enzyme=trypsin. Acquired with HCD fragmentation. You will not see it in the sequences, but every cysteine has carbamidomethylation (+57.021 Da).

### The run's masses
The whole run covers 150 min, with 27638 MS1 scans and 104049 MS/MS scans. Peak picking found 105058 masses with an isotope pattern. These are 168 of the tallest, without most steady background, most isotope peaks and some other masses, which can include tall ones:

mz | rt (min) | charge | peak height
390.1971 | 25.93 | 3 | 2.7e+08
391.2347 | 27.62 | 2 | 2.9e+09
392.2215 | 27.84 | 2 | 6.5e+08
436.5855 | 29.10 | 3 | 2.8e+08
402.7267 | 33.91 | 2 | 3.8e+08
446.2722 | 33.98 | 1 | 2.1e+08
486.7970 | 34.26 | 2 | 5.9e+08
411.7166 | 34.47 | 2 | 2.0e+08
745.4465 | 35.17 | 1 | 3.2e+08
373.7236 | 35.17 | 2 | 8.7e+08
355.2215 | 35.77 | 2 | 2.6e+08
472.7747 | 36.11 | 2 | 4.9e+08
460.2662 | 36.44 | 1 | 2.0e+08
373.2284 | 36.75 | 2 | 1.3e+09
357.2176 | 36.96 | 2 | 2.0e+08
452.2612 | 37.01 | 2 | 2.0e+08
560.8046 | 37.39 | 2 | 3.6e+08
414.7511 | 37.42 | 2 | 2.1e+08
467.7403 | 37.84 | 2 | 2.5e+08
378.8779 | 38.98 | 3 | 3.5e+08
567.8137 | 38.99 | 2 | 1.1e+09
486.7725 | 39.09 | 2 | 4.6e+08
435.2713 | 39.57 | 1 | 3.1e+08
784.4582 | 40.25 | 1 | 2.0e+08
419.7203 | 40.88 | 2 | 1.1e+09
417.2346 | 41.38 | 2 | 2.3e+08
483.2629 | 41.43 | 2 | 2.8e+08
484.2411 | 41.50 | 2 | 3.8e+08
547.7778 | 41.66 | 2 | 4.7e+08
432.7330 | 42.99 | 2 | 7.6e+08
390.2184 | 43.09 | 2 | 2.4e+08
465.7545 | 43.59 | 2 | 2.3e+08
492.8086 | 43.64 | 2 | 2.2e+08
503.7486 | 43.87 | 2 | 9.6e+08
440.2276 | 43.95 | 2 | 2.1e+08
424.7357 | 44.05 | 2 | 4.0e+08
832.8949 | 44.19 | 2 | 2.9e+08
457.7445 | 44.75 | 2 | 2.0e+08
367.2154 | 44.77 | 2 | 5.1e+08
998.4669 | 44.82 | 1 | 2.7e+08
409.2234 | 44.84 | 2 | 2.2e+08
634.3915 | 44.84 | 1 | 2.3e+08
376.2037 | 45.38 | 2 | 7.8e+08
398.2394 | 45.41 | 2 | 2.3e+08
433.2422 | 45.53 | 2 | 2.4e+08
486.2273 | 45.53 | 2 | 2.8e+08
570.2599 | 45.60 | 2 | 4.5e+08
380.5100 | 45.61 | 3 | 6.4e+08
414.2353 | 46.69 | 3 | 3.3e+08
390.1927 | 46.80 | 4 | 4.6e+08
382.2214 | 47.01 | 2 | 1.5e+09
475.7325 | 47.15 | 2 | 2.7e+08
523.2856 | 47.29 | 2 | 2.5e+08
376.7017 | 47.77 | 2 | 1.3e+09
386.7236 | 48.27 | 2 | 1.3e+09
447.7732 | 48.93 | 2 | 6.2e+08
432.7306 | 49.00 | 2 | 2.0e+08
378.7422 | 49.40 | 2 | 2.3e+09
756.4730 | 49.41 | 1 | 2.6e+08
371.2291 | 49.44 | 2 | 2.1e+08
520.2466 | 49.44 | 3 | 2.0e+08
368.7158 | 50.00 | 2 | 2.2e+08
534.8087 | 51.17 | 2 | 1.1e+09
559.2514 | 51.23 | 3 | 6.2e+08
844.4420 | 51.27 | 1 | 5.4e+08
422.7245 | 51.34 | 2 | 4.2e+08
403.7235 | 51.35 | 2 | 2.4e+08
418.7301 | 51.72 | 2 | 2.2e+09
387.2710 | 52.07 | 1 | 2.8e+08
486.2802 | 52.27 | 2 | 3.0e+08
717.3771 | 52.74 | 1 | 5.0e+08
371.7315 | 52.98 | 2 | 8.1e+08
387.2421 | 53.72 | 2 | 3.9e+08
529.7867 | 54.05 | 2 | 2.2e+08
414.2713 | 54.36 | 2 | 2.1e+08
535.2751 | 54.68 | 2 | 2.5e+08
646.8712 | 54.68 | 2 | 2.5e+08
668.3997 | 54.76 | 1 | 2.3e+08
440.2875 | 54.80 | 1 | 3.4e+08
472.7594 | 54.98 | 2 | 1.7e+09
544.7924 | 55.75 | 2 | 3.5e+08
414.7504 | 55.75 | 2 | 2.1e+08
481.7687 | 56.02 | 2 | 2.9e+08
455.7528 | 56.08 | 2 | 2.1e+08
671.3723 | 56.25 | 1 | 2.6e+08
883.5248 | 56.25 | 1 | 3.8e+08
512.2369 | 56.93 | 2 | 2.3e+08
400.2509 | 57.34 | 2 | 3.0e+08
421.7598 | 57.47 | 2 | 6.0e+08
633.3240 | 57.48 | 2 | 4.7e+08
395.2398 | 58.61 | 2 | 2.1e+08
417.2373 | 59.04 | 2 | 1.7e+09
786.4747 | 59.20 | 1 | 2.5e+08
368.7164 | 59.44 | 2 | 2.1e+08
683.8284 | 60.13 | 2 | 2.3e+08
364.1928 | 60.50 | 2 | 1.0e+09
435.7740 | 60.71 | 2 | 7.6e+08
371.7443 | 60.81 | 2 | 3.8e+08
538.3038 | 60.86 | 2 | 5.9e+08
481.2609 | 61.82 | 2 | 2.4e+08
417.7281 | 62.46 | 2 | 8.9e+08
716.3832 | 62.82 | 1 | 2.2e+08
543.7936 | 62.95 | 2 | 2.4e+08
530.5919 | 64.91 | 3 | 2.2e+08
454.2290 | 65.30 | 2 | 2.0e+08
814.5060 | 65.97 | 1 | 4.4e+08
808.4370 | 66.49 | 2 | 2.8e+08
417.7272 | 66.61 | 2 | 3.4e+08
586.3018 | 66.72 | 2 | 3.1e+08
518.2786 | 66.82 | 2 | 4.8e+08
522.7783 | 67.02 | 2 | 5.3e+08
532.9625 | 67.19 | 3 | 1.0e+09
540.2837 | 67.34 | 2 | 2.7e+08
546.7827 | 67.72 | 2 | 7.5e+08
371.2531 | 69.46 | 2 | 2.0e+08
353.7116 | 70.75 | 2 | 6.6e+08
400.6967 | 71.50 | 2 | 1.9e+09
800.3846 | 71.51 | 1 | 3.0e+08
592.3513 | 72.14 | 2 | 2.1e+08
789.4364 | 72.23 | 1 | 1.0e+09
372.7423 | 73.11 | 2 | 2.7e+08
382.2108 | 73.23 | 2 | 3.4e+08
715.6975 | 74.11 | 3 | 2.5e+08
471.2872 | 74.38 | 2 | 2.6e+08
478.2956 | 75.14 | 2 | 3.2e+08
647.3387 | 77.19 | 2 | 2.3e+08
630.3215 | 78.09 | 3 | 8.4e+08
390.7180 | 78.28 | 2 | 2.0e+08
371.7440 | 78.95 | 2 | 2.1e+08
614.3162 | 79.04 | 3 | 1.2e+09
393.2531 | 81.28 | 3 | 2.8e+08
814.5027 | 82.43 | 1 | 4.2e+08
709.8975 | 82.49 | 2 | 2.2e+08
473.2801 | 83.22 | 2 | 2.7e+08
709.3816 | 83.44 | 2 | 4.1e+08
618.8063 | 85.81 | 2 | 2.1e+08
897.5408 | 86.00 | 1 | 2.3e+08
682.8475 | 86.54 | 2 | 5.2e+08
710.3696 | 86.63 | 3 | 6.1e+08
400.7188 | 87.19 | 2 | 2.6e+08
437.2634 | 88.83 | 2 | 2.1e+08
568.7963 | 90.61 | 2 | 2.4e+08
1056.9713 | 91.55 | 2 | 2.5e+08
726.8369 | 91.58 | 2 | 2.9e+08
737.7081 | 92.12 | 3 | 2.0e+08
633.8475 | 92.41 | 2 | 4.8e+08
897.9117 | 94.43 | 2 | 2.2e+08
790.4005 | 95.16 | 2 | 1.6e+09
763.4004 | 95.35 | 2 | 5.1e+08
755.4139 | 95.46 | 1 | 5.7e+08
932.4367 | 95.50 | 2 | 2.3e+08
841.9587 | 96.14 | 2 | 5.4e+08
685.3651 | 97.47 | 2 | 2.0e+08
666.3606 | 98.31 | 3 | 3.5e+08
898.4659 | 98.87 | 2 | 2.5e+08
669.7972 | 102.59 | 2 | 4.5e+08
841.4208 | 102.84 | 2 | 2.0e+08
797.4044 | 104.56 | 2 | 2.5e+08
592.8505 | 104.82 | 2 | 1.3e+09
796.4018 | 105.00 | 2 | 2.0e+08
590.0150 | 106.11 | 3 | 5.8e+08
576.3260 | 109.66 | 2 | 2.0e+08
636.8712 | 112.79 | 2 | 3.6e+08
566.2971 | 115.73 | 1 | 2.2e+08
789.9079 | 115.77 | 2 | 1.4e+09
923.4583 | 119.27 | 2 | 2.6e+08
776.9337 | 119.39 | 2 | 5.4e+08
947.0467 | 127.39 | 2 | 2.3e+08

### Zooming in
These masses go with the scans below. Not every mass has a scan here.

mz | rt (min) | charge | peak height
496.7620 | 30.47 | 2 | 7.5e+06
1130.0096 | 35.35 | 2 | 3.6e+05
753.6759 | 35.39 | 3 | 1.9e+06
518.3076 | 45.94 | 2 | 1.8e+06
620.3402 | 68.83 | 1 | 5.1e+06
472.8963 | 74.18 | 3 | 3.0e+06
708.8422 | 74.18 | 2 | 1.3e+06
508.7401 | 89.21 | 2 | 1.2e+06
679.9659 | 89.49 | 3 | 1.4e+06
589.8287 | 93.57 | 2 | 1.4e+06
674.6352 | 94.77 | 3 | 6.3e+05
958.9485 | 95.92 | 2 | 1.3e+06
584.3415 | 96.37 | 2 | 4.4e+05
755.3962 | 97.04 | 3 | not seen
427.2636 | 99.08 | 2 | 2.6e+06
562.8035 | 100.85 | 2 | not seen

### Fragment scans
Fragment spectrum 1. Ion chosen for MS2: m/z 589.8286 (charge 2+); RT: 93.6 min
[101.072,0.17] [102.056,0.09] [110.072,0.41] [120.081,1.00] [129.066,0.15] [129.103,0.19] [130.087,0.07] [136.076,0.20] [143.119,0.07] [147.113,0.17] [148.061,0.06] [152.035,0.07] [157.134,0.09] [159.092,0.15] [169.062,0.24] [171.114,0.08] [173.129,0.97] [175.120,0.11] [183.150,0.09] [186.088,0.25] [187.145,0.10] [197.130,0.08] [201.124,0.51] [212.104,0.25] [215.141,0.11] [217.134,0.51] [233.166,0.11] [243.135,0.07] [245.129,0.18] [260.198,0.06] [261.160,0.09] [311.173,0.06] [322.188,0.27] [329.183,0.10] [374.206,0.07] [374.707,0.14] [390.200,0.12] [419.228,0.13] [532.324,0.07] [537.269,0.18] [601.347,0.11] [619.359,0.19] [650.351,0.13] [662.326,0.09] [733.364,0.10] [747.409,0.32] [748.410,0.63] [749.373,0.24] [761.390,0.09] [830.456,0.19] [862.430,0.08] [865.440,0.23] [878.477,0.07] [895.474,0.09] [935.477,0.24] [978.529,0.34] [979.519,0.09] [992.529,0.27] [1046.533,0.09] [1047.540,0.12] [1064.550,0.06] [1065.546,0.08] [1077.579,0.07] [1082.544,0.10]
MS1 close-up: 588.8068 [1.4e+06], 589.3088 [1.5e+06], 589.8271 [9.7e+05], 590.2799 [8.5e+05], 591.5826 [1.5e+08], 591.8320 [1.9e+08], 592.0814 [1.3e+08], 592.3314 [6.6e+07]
Candidate: TVLSQIFNEK
ID confidence: 0.90
Peak labels:
147.113: y1
390.200: y3
537.269: y4
650.351: y5
865.440: y7
978.529: y8
201.124: b2
129.103: y1-H2O
130.087: y1-NH3
761.390: y6-NH3
173.129: a2
311.173: int LSQ-H2O
329.183: int LSQ
101.072: Imm-Q
102.056: Imm-E
120.081: Imm-F

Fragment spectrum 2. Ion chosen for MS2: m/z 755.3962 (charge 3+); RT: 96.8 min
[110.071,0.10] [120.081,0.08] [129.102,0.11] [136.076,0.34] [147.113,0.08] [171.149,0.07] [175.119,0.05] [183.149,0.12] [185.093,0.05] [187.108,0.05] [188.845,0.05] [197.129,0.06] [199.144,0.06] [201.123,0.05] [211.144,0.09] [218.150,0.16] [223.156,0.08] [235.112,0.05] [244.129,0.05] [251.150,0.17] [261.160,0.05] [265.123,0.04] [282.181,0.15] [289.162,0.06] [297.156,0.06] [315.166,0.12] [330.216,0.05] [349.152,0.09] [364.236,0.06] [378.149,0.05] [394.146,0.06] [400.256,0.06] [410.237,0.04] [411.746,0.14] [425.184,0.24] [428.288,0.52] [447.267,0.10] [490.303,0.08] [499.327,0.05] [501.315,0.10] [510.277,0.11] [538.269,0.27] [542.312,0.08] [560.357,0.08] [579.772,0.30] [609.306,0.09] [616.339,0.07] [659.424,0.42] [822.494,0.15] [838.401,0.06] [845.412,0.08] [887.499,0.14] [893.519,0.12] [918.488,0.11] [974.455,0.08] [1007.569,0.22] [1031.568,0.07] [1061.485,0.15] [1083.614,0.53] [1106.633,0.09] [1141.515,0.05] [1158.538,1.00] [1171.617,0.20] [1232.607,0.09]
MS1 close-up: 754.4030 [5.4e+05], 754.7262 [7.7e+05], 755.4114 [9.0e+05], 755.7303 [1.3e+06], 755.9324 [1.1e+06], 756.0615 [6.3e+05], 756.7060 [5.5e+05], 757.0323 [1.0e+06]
Candidate: HLPVLVYANVPSENDDLVNR
ID confidence: 0.99
Peak labels:
175.119: y1
289.162: y2
501.315: y4
616.339: y5
845.412: y7
974.455: y8
1061.485: y9
1158.538: y10
579.772: y10++
251.150: b2
447.267: b4
560.357: b5
659.424: b6
330.216: b6++
822.494: b7
411.746: b7++
893.519: b8
1007.569: b9
1106.633: b10
1141.515: y10-NH3
223.156: a2
183.149: int LP-CO
185.093: int PS
197.129: int PV
211.144: int LP
349.152: int YAN
110.071: Imm-H
136.076: Imm-Y

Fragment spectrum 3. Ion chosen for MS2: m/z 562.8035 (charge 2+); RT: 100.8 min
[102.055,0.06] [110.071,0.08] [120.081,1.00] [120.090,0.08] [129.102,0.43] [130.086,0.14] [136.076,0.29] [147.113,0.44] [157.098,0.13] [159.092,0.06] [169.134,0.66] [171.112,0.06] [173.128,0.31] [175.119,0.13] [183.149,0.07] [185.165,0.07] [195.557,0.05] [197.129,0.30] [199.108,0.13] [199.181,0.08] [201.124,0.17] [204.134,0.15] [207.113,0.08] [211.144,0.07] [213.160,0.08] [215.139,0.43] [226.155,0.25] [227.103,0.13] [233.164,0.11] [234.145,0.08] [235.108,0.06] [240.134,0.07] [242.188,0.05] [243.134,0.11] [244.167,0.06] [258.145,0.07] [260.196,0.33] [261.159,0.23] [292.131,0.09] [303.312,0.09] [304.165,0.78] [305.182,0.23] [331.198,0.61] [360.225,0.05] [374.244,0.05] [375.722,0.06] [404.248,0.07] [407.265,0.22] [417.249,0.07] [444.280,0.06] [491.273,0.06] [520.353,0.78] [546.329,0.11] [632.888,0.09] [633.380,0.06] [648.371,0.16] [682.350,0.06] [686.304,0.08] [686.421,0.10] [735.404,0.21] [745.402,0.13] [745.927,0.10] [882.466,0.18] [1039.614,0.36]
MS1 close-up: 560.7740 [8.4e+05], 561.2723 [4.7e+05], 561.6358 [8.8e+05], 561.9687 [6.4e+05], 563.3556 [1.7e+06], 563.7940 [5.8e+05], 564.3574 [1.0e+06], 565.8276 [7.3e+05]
Candidate: EIFSGFLPSK
ID confidence: 0.99
Peak labels:
147.113: y1
234.145: y2
331.198: y3
444.280: y4
648.371: y6
735.404: y7
882.466: y8
243.134: b2
129.102: y1-H2O
130.086: y1-NH3
102.055: a1
215.139: a2
292.131: int FSG
120.081: Imm-F

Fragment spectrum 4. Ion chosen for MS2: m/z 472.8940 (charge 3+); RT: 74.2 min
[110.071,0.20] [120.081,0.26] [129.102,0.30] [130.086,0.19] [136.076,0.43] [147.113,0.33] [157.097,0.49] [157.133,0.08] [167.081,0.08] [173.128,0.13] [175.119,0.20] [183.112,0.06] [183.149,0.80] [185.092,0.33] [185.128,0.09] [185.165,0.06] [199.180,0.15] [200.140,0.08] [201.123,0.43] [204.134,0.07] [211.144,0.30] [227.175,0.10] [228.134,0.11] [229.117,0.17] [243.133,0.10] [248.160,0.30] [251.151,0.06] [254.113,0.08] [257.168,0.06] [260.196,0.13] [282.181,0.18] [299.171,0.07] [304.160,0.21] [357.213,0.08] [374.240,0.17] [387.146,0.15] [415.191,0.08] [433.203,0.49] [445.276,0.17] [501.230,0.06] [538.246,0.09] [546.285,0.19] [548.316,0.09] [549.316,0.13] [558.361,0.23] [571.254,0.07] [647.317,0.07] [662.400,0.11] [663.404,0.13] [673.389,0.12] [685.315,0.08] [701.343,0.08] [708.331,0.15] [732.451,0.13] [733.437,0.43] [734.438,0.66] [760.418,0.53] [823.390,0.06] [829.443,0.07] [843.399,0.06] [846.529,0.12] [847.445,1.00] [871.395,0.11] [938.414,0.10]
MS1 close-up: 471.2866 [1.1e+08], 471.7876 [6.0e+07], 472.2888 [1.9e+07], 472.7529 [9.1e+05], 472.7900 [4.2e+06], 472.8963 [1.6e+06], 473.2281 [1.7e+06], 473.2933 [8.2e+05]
Candidate: DLIHDNYIEER
ID confidence: 0.99
Peak labels:
175.119: y1
304.160: y2
433.203: y3
546.285: y4
823.390: y6
938.414: y7
538.246: y8++
229.117: b2
708.331: b6
871.395: b7
415.191: y3-H2O
201.123: a2
843.399: a7
110.071: Imm-H
136.076: Imm-Y

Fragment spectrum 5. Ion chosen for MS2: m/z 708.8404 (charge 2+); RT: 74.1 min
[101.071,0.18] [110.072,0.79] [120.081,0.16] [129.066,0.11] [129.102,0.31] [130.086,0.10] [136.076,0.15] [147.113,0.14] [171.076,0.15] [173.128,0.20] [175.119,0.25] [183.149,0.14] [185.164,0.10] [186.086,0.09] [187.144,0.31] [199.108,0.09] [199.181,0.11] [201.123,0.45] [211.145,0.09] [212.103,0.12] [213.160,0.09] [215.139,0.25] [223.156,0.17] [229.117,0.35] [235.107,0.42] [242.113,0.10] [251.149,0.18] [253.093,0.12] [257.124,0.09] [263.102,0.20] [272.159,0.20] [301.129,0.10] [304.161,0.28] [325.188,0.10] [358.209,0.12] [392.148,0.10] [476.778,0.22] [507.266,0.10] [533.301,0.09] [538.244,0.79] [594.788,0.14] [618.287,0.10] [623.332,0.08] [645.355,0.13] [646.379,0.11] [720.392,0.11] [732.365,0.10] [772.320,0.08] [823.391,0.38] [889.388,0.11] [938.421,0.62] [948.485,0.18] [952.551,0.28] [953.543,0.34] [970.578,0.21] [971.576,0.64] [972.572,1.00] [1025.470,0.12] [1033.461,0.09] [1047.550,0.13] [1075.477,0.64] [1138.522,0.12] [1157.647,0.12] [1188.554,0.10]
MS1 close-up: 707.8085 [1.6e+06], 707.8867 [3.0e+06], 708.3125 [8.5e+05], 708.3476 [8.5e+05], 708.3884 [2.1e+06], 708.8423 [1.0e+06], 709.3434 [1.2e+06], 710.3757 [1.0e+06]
Same neutral mass as scan 4, in a different charge state and at about the same time. Recurring here: scan 4's b2, y1, y2, y6, y7 and y8++.
Candidate: DLIHDNYIEER
ID confidence: 0.99
Peak labels:
175.119: y1
304.161: y2
823.391: y6
938.421: y7
1075.477: y8
538.244: y8++
1188.554: y9
594.788: y9++
229.117: b2
201.123: a2
110.072: Imm-H
136.076: Imm-Y

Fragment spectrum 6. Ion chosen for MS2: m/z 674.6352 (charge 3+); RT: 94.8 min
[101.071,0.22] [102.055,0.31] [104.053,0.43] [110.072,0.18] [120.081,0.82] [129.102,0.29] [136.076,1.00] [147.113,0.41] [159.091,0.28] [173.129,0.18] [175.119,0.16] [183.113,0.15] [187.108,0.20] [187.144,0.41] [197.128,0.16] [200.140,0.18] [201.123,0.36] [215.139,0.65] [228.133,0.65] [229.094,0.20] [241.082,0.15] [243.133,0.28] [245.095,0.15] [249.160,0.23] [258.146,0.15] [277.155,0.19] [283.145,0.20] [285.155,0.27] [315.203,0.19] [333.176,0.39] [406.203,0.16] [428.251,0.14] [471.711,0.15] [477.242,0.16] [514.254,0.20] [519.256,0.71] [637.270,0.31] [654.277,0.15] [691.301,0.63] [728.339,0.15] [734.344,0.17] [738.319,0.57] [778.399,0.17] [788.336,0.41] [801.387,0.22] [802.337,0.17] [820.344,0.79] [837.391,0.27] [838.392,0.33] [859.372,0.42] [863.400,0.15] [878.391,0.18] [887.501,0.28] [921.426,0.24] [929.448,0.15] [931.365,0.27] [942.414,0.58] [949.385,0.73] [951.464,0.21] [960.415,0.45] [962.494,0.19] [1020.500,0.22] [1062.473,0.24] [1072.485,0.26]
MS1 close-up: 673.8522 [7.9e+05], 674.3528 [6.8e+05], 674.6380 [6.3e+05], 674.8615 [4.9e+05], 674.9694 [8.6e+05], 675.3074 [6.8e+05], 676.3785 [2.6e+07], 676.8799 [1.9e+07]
Candidate: MGADHYIATLEEGDWGEK
ID confidence: 0.99
Peak labels:
147.113: y1
333.176: y3
519.256: y4
691.301: y6
820.344: y7
949.385: y8
1062.473: y9
788.336: b7
859.372: b8
960.415: b9
129.102: y1-H2O
258.146: y2-H2O
802.337: y7-H2O
931.365: y8-H2O
942.414: b9-H2O
471.711: b9-H2O++
187.144: int TL-CO
197.128: int TL-H2O
215.139: int TL
243.133: int LE
249.160: int YI-CO
277.155: int YI
102.055: Imm-E
104.053: Imm-M
110.072: Imm-H
136.076: Imm-Y
159.091: Imm-W
Likely also present: LPAWGFEQQEVTCASSGR (3+, m/z 674.98): y1 175.119, y4 406.203, y5 477.242, y6 637.270, y7 738.319, b7 801.387, b8 929.448

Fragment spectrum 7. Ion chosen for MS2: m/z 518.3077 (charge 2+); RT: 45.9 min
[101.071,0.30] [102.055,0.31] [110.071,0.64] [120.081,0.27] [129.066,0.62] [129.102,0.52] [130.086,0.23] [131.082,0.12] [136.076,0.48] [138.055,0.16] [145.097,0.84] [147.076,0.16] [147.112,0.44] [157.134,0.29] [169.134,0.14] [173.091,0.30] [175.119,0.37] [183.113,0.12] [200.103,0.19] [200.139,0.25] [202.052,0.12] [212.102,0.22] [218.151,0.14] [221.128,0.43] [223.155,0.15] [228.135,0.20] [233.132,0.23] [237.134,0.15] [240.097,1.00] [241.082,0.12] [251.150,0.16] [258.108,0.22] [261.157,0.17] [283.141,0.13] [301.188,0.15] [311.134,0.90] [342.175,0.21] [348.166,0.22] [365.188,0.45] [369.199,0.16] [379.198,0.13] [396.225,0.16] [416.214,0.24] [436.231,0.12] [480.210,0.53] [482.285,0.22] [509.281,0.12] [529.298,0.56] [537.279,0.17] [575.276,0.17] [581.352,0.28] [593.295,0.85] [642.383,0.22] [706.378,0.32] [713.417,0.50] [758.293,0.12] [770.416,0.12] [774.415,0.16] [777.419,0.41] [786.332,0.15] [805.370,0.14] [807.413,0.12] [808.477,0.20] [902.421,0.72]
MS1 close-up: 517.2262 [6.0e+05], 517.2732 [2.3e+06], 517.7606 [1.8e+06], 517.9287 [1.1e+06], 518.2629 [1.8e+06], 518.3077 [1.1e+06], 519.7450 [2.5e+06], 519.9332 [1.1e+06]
Candidate: INNLVIGHR
ID confidence: 0.99
Peak labels:
175.119: y1
369.199: y3
482.285: y4
581.352: y5
808.477: y7
228.135: b2
342.175: b3
233.132: y4-NH3++
396.225: y7-NH3++
200.139: a2
110.071: Imm-H
Likely also present: TAQVHIPTENEANK (3+, m/z 517.93): y1 147.112, b2 173.091, y2 261.157, b5 537.279, y5 575.276, y7 805.370, y8 902.421

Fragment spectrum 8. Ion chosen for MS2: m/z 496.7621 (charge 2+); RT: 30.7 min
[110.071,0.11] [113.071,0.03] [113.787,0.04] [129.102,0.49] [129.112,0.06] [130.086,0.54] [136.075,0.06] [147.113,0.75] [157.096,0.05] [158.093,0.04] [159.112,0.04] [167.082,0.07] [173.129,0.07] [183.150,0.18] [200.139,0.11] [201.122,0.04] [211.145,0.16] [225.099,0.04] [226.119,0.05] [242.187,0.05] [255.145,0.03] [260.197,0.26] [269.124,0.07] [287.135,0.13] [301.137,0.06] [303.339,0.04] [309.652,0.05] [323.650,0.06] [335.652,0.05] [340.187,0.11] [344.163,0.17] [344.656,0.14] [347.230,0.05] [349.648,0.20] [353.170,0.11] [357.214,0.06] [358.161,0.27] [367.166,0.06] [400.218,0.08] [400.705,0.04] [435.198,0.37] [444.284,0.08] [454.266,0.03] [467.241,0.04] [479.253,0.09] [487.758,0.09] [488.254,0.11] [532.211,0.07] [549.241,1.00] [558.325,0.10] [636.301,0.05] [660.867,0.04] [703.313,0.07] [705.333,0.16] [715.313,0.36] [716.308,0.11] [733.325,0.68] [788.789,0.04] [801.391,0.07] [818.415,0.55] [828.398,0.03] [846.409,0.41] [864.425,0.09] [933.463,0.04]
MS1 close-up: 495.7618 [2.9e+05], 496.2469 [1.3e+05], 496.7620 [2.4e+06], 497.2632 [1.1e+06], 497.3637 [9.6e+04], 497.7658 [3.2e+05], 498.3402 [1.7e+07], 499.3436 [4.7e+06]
Candidate: RYDNPSLK
ID confidence: 0.95
Peak labels:
147.113: y1
260.197: y2
347.230: y3
444.284: y4
558.325: y5
435.198: b3
549.241: b4
323.650: b5++
733.325: b6
367.166: b6++
846.409: b7
129.102: y1-H2O
130.086: y1-NH3
242.187: y2-H2O
532.211: b4-NH3
715.313: b6-H2O
716.308: b6-NH3
358.161: b6-H2O++
828.398: b7-H2O
129.112: a1
705.333: a6
818.415: a7
487.758: precursor-H2O++
488.254: precursor-NH3++
173.129: int SL-CO
201.122: int SL
136.075: Imm-Y

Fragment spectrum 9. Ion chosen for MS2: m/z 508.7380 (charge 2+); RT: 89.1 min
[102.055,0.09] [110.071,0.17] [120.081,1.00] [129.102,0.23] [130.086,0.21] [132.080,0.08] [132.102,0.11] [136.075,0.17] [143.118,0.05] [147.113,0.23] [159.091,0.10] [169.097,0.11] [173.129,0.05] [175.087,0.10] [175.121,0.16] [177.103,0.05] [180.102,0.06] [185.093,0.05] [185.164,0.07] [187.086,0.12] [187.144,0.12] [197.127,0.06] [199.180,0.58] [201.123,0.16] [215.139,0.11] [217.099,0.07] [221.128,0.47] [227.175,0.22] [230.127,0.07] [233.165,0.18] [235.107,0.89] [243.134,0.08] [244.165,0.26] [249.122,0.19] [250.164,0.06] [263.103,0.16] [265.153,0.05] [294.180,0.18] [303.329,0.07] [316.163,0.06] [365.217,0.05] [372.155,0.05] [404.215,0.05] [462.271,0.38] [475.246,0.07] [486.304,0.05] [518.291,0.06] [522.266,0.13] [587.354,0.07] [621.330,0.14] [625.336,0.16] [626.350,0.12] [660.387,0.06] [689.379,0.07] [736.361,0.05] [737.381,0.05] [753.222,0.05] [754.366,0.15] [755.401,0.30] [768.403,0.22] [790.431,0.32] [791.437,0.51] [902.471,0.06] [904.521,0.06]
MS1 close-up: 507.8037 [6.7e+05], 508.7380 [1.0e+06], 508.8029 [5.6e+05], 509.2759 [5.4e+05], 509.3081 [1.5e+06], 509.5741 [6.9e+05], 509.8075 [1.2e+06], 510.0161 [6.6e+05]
Candidate: DFEYPAFK
ID confidence: 0.99
Peak labels:
147.113: y1
294.180: y2
365.217: y3
462.271: y4
625.336: y5
754.366: y6
263.103: b2
129.102: y1-H2O
130.086: y1-NH3
736.361: y6-H2O
235.107: a2
316.163: int PAF
102.055: Imm-E
120.081: Imm-F
136.075: Imm-Y

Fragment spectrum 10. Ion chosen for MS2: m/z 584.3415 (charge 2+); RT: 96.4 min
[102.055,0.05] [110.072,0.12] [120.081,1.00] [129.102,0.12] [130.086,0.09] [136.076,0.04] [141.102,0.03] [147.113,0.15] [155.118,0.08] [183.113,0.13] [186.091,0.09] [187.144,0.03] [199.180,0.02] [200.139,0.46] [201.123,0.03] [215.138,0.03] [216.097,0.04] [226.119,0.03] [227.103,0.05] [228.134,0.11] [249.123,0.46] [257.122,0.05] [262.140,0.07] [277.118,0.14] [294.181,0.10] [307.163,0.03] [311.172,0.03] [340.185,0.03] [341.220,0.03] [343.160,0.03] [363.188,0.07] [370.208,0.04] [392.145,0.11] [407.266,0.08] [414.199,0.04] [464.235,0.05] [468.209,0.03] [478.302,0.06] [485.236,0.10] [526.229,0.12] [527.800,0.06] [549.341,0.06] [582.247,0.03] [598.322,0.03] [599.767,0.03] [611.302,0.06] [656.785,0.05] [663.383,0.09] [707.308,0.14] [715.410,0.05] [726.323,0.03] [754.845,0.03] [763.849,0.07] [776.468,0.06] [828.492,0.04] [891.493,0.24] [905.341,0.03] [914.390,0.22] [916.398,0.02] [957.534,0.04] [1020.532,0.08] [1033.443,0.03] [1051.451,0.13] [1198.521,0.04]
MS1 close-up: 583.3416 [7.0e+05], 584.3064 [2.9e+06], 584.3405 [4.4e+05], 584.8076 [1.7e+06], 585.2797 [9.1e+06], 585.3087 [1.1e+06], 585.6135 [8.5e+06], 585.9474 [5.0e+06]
Candidate: LPEIQDLAIR
ID confidence: 0.65
Competing matches: something else (0.35)
Peak labels:
294.181: y5++
715.410: y6
828.492: y7
957.534: y8
527.800: y9++
340.185: b3
102.055: Imm-E

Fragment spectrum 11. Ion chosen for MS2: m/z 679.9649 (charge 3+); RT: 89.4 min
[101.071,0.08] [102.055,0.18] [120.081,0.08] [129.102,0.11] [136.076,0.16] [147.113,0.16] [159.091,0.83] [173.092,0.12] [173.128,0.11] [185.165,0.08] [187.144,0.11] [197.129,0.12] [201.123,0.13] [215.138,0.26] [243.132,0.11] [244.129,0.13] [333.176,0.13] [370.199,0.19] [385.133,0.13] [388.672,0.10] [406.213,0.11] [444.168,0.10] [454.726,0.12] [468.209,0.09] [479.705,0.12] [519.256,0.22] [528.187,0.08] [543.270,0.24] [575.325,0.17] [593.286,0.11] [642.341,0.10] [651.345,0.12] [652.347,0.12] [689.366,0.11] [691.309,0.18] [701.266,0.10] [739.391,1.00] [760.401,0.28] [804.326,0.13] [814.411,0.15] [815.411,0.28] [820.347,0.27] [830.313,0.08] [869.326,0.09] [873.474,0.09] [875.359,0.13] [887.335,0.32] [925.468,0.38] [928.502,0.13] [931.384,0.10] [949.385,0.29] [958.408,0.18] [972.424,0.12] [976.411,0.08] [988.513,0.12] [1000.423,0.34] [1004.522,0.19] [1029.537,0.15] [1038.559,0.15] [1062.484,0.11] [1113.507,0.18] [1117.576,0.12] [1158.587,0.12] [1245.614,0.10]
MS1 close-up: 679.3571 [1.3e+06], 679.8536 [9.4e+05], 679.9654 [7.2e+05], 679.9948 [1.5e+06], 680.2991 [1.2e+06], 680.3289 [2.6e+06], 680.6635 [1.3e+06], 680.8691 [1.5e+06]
Relative to scan 6, the neutral mass is about 15.99 Da heavier. Shared peaks include scan 6's y1, y3, y4, y6, y7, y8 and y9. Shifted by that mass: scan 6's b7 to 804.326, b8 to 875.359, b9 to 976.411.
Candidate: M(ox)GADHYIATLEEGDWGEK
ID confidence: 0.98
Peak labels:
147.113: y1
333.176: y3
519.256: y4
691.309: y6
820.347: y7
949.385: y8
1062.484: y9
528.187: b5
804.326: b7
875.359: b8
976.411: b9
129.102: y1-H2O
931.384: y8-H2O
958.408: b9-H2O
479.705: b9-H2O++
102.055: Imm-E
136.076: Imm-Y
159.091: Imm-W

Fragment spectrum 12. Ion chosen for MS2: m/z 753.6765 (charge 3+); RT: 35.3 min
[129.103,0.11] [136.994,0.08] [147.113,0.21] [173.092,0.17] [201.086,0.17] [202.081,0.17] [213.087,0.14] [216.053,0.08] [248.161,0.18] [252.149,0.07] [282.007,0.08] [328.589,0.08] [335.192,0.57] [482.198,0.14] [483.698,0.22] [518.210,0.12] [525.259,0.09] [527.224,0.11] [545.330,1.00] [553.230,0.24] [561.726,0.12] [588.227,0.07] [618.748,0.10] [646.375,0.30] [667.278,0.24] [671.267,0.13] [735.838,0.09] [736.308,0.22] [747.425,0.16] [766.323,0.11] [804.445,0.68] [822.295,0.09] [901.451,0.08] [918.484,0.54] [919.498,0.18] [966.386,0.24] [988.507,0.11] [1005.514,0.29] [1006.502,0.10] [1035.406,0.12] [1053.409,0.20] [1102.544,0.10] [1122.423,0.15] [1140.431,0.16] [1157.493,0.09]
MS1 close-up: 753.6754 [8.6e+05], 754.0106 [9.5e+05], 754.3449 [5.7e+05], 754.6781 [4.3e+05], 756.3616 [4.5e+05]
Candidate: AEGSHANSPDSSNSNGTTPISTK
ID confidence: 0.99
Peak labels:
147.113: y1
248.161: y2
335.192: y3
545.330: y5
646.375: y6
747.425: y7
804.445: y8
918.484: y9
1005.514: y10
201.086: b2
482.198: b5
553.230: b6
667.278: b7
966.386: b10
483.698: b10++
1053.409: b11
527.224: b11++
671.267: b14++
129.103: y1-H2O
901.451: y9-NH3
988.507: y10-NH3
1102.544: y11-NH3
736.308: b8-H2O
1035.406: b11-H2O
518.210: b11-H2O++
1122.423: b12-H2O
561.726: b12-H2O++
618.748: b13-H2O++
173.092: a2
202.081: int NS
213.087: int PD
588.227: int PDSSNS

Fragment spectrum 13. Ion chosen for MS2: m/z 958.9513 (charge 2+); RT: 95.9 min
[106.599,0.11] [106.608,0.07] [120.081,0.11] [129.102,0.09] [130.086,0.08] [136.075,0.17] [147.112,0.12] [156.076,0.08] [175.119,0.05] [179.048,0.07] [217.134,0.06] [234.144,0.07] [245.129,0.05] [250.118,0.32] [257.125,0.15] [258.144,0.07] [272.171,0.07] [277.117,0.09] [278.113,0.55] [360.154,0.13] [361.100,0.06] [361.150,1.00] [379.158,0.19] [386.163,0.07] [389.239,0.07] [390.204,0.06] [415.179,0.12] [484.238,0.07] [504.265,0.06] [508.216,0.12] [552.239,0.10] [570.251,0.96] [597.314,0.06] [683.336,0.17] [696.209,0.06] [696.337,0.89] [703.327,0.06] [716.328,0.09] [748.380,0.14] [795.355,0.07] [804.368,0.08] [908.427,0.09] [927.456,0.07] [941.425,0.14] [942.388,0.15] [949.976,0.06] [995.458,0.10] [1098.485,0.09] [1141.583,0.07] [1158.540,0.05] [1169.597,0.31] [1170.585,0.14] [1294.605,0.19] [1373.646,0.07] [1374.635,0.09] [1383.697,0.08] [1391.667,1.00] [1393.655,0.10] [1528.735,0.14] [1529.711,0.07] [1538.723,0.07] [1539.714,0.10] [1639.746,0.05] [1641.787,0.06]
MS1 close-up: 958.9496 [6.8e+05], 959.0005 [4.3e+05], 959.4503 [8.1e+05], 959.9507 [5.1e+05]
Candidate: NYTFPPVNEEELSYSK
ID confidence: 0.99
Peak labels:
147.112: y1
234.144: y2
484.238: y4
597.314: y5
1098.485: y9
1294.605: y11
1391.667: y12
696.337: y12++
1538.723: y13
1639.746: y14
278.113: b2
379.158: b3
129.102: y1-H2O
130.086: y1-NH3
1373.646: y12-H2O
1374.635: y12-NH3
361.150: b3-H2O
508.216: b4-H2O
250.118: a2
217.134: int FP-CO
245.129: int FP
120.081: Imm-F
136.075: Imm-Y
1539.714: y13 isotope

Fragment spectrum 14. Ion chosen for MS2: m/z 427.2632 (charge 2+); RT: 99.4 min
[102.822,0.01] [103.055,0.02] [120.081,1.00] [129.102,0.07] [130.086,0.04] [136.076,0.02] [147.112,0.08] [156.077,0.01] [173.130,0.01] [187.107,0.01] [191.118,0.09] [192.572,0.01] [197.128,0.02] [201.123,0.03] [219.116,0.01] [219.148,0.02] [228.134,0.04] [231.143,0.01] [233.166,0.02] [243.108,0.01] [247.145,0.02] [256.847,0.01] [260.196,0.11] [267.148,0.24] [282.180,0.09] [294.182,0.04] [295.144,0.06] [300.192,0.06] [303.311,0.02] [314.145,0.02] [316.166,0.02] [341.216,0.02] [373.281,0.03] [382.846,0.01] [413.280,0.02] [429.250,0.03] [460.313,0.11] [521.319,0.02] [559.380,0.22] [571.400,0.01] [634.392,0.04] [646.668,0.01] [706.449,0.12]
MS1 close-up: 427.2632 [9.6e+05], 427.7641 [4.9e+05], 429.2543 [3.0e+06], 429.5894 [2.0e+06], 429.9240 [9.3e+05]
Candidate: FFVSLLK
ID confidence: 0.99
Peak labels:
147.112: y1
260.196: y2
373.281: y3
460.313: y4
559.380: y5
706.449: y6
295.144: b2
129.102: y1-H2O
130.086: y1-NH3
267.148: a2
173.130: int SL-CO
187.107: int VS
201.123: int SL
219.148: int FV-CO
247.145: int FV
282.180: int VSL-H2O
300.192: int VSL
120.081: Imm-F

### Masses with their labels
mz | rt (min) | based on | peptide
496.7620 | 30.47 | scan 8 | RYDNPSLK
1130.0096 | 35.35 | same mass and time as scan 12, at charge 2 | AEGSHANSPDSSNSNGTTPISTK
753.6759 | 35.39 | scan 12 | AEGSHANSPDSSNSNGTTPISTK
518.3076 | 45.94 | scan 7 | INNLVIGHR
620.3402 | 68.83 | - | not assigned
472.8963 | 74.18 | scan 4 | DLIHDNYIEER
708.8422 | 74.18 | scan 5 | DLIHDNYIEER
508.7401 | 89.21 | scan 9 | DFEYPAFK
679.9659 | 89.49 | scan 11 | M(ox)GADHYIATLEEGDWGEK
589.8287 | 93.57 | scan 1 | TVLSQIFNEK
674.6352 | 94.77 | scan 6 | MGADHYIATLEEGDWGEK
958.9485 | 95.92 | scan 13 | NYTFPPVNEEELSYSK
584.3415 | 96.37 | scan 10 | LPEIQDLAIR (uncertain)
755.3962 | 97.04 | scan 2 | HLPVLVYANVPSENDDLVNR
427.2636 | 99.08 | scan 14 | FFVSLLK
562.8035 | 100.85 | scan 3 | EIFSGFLPSK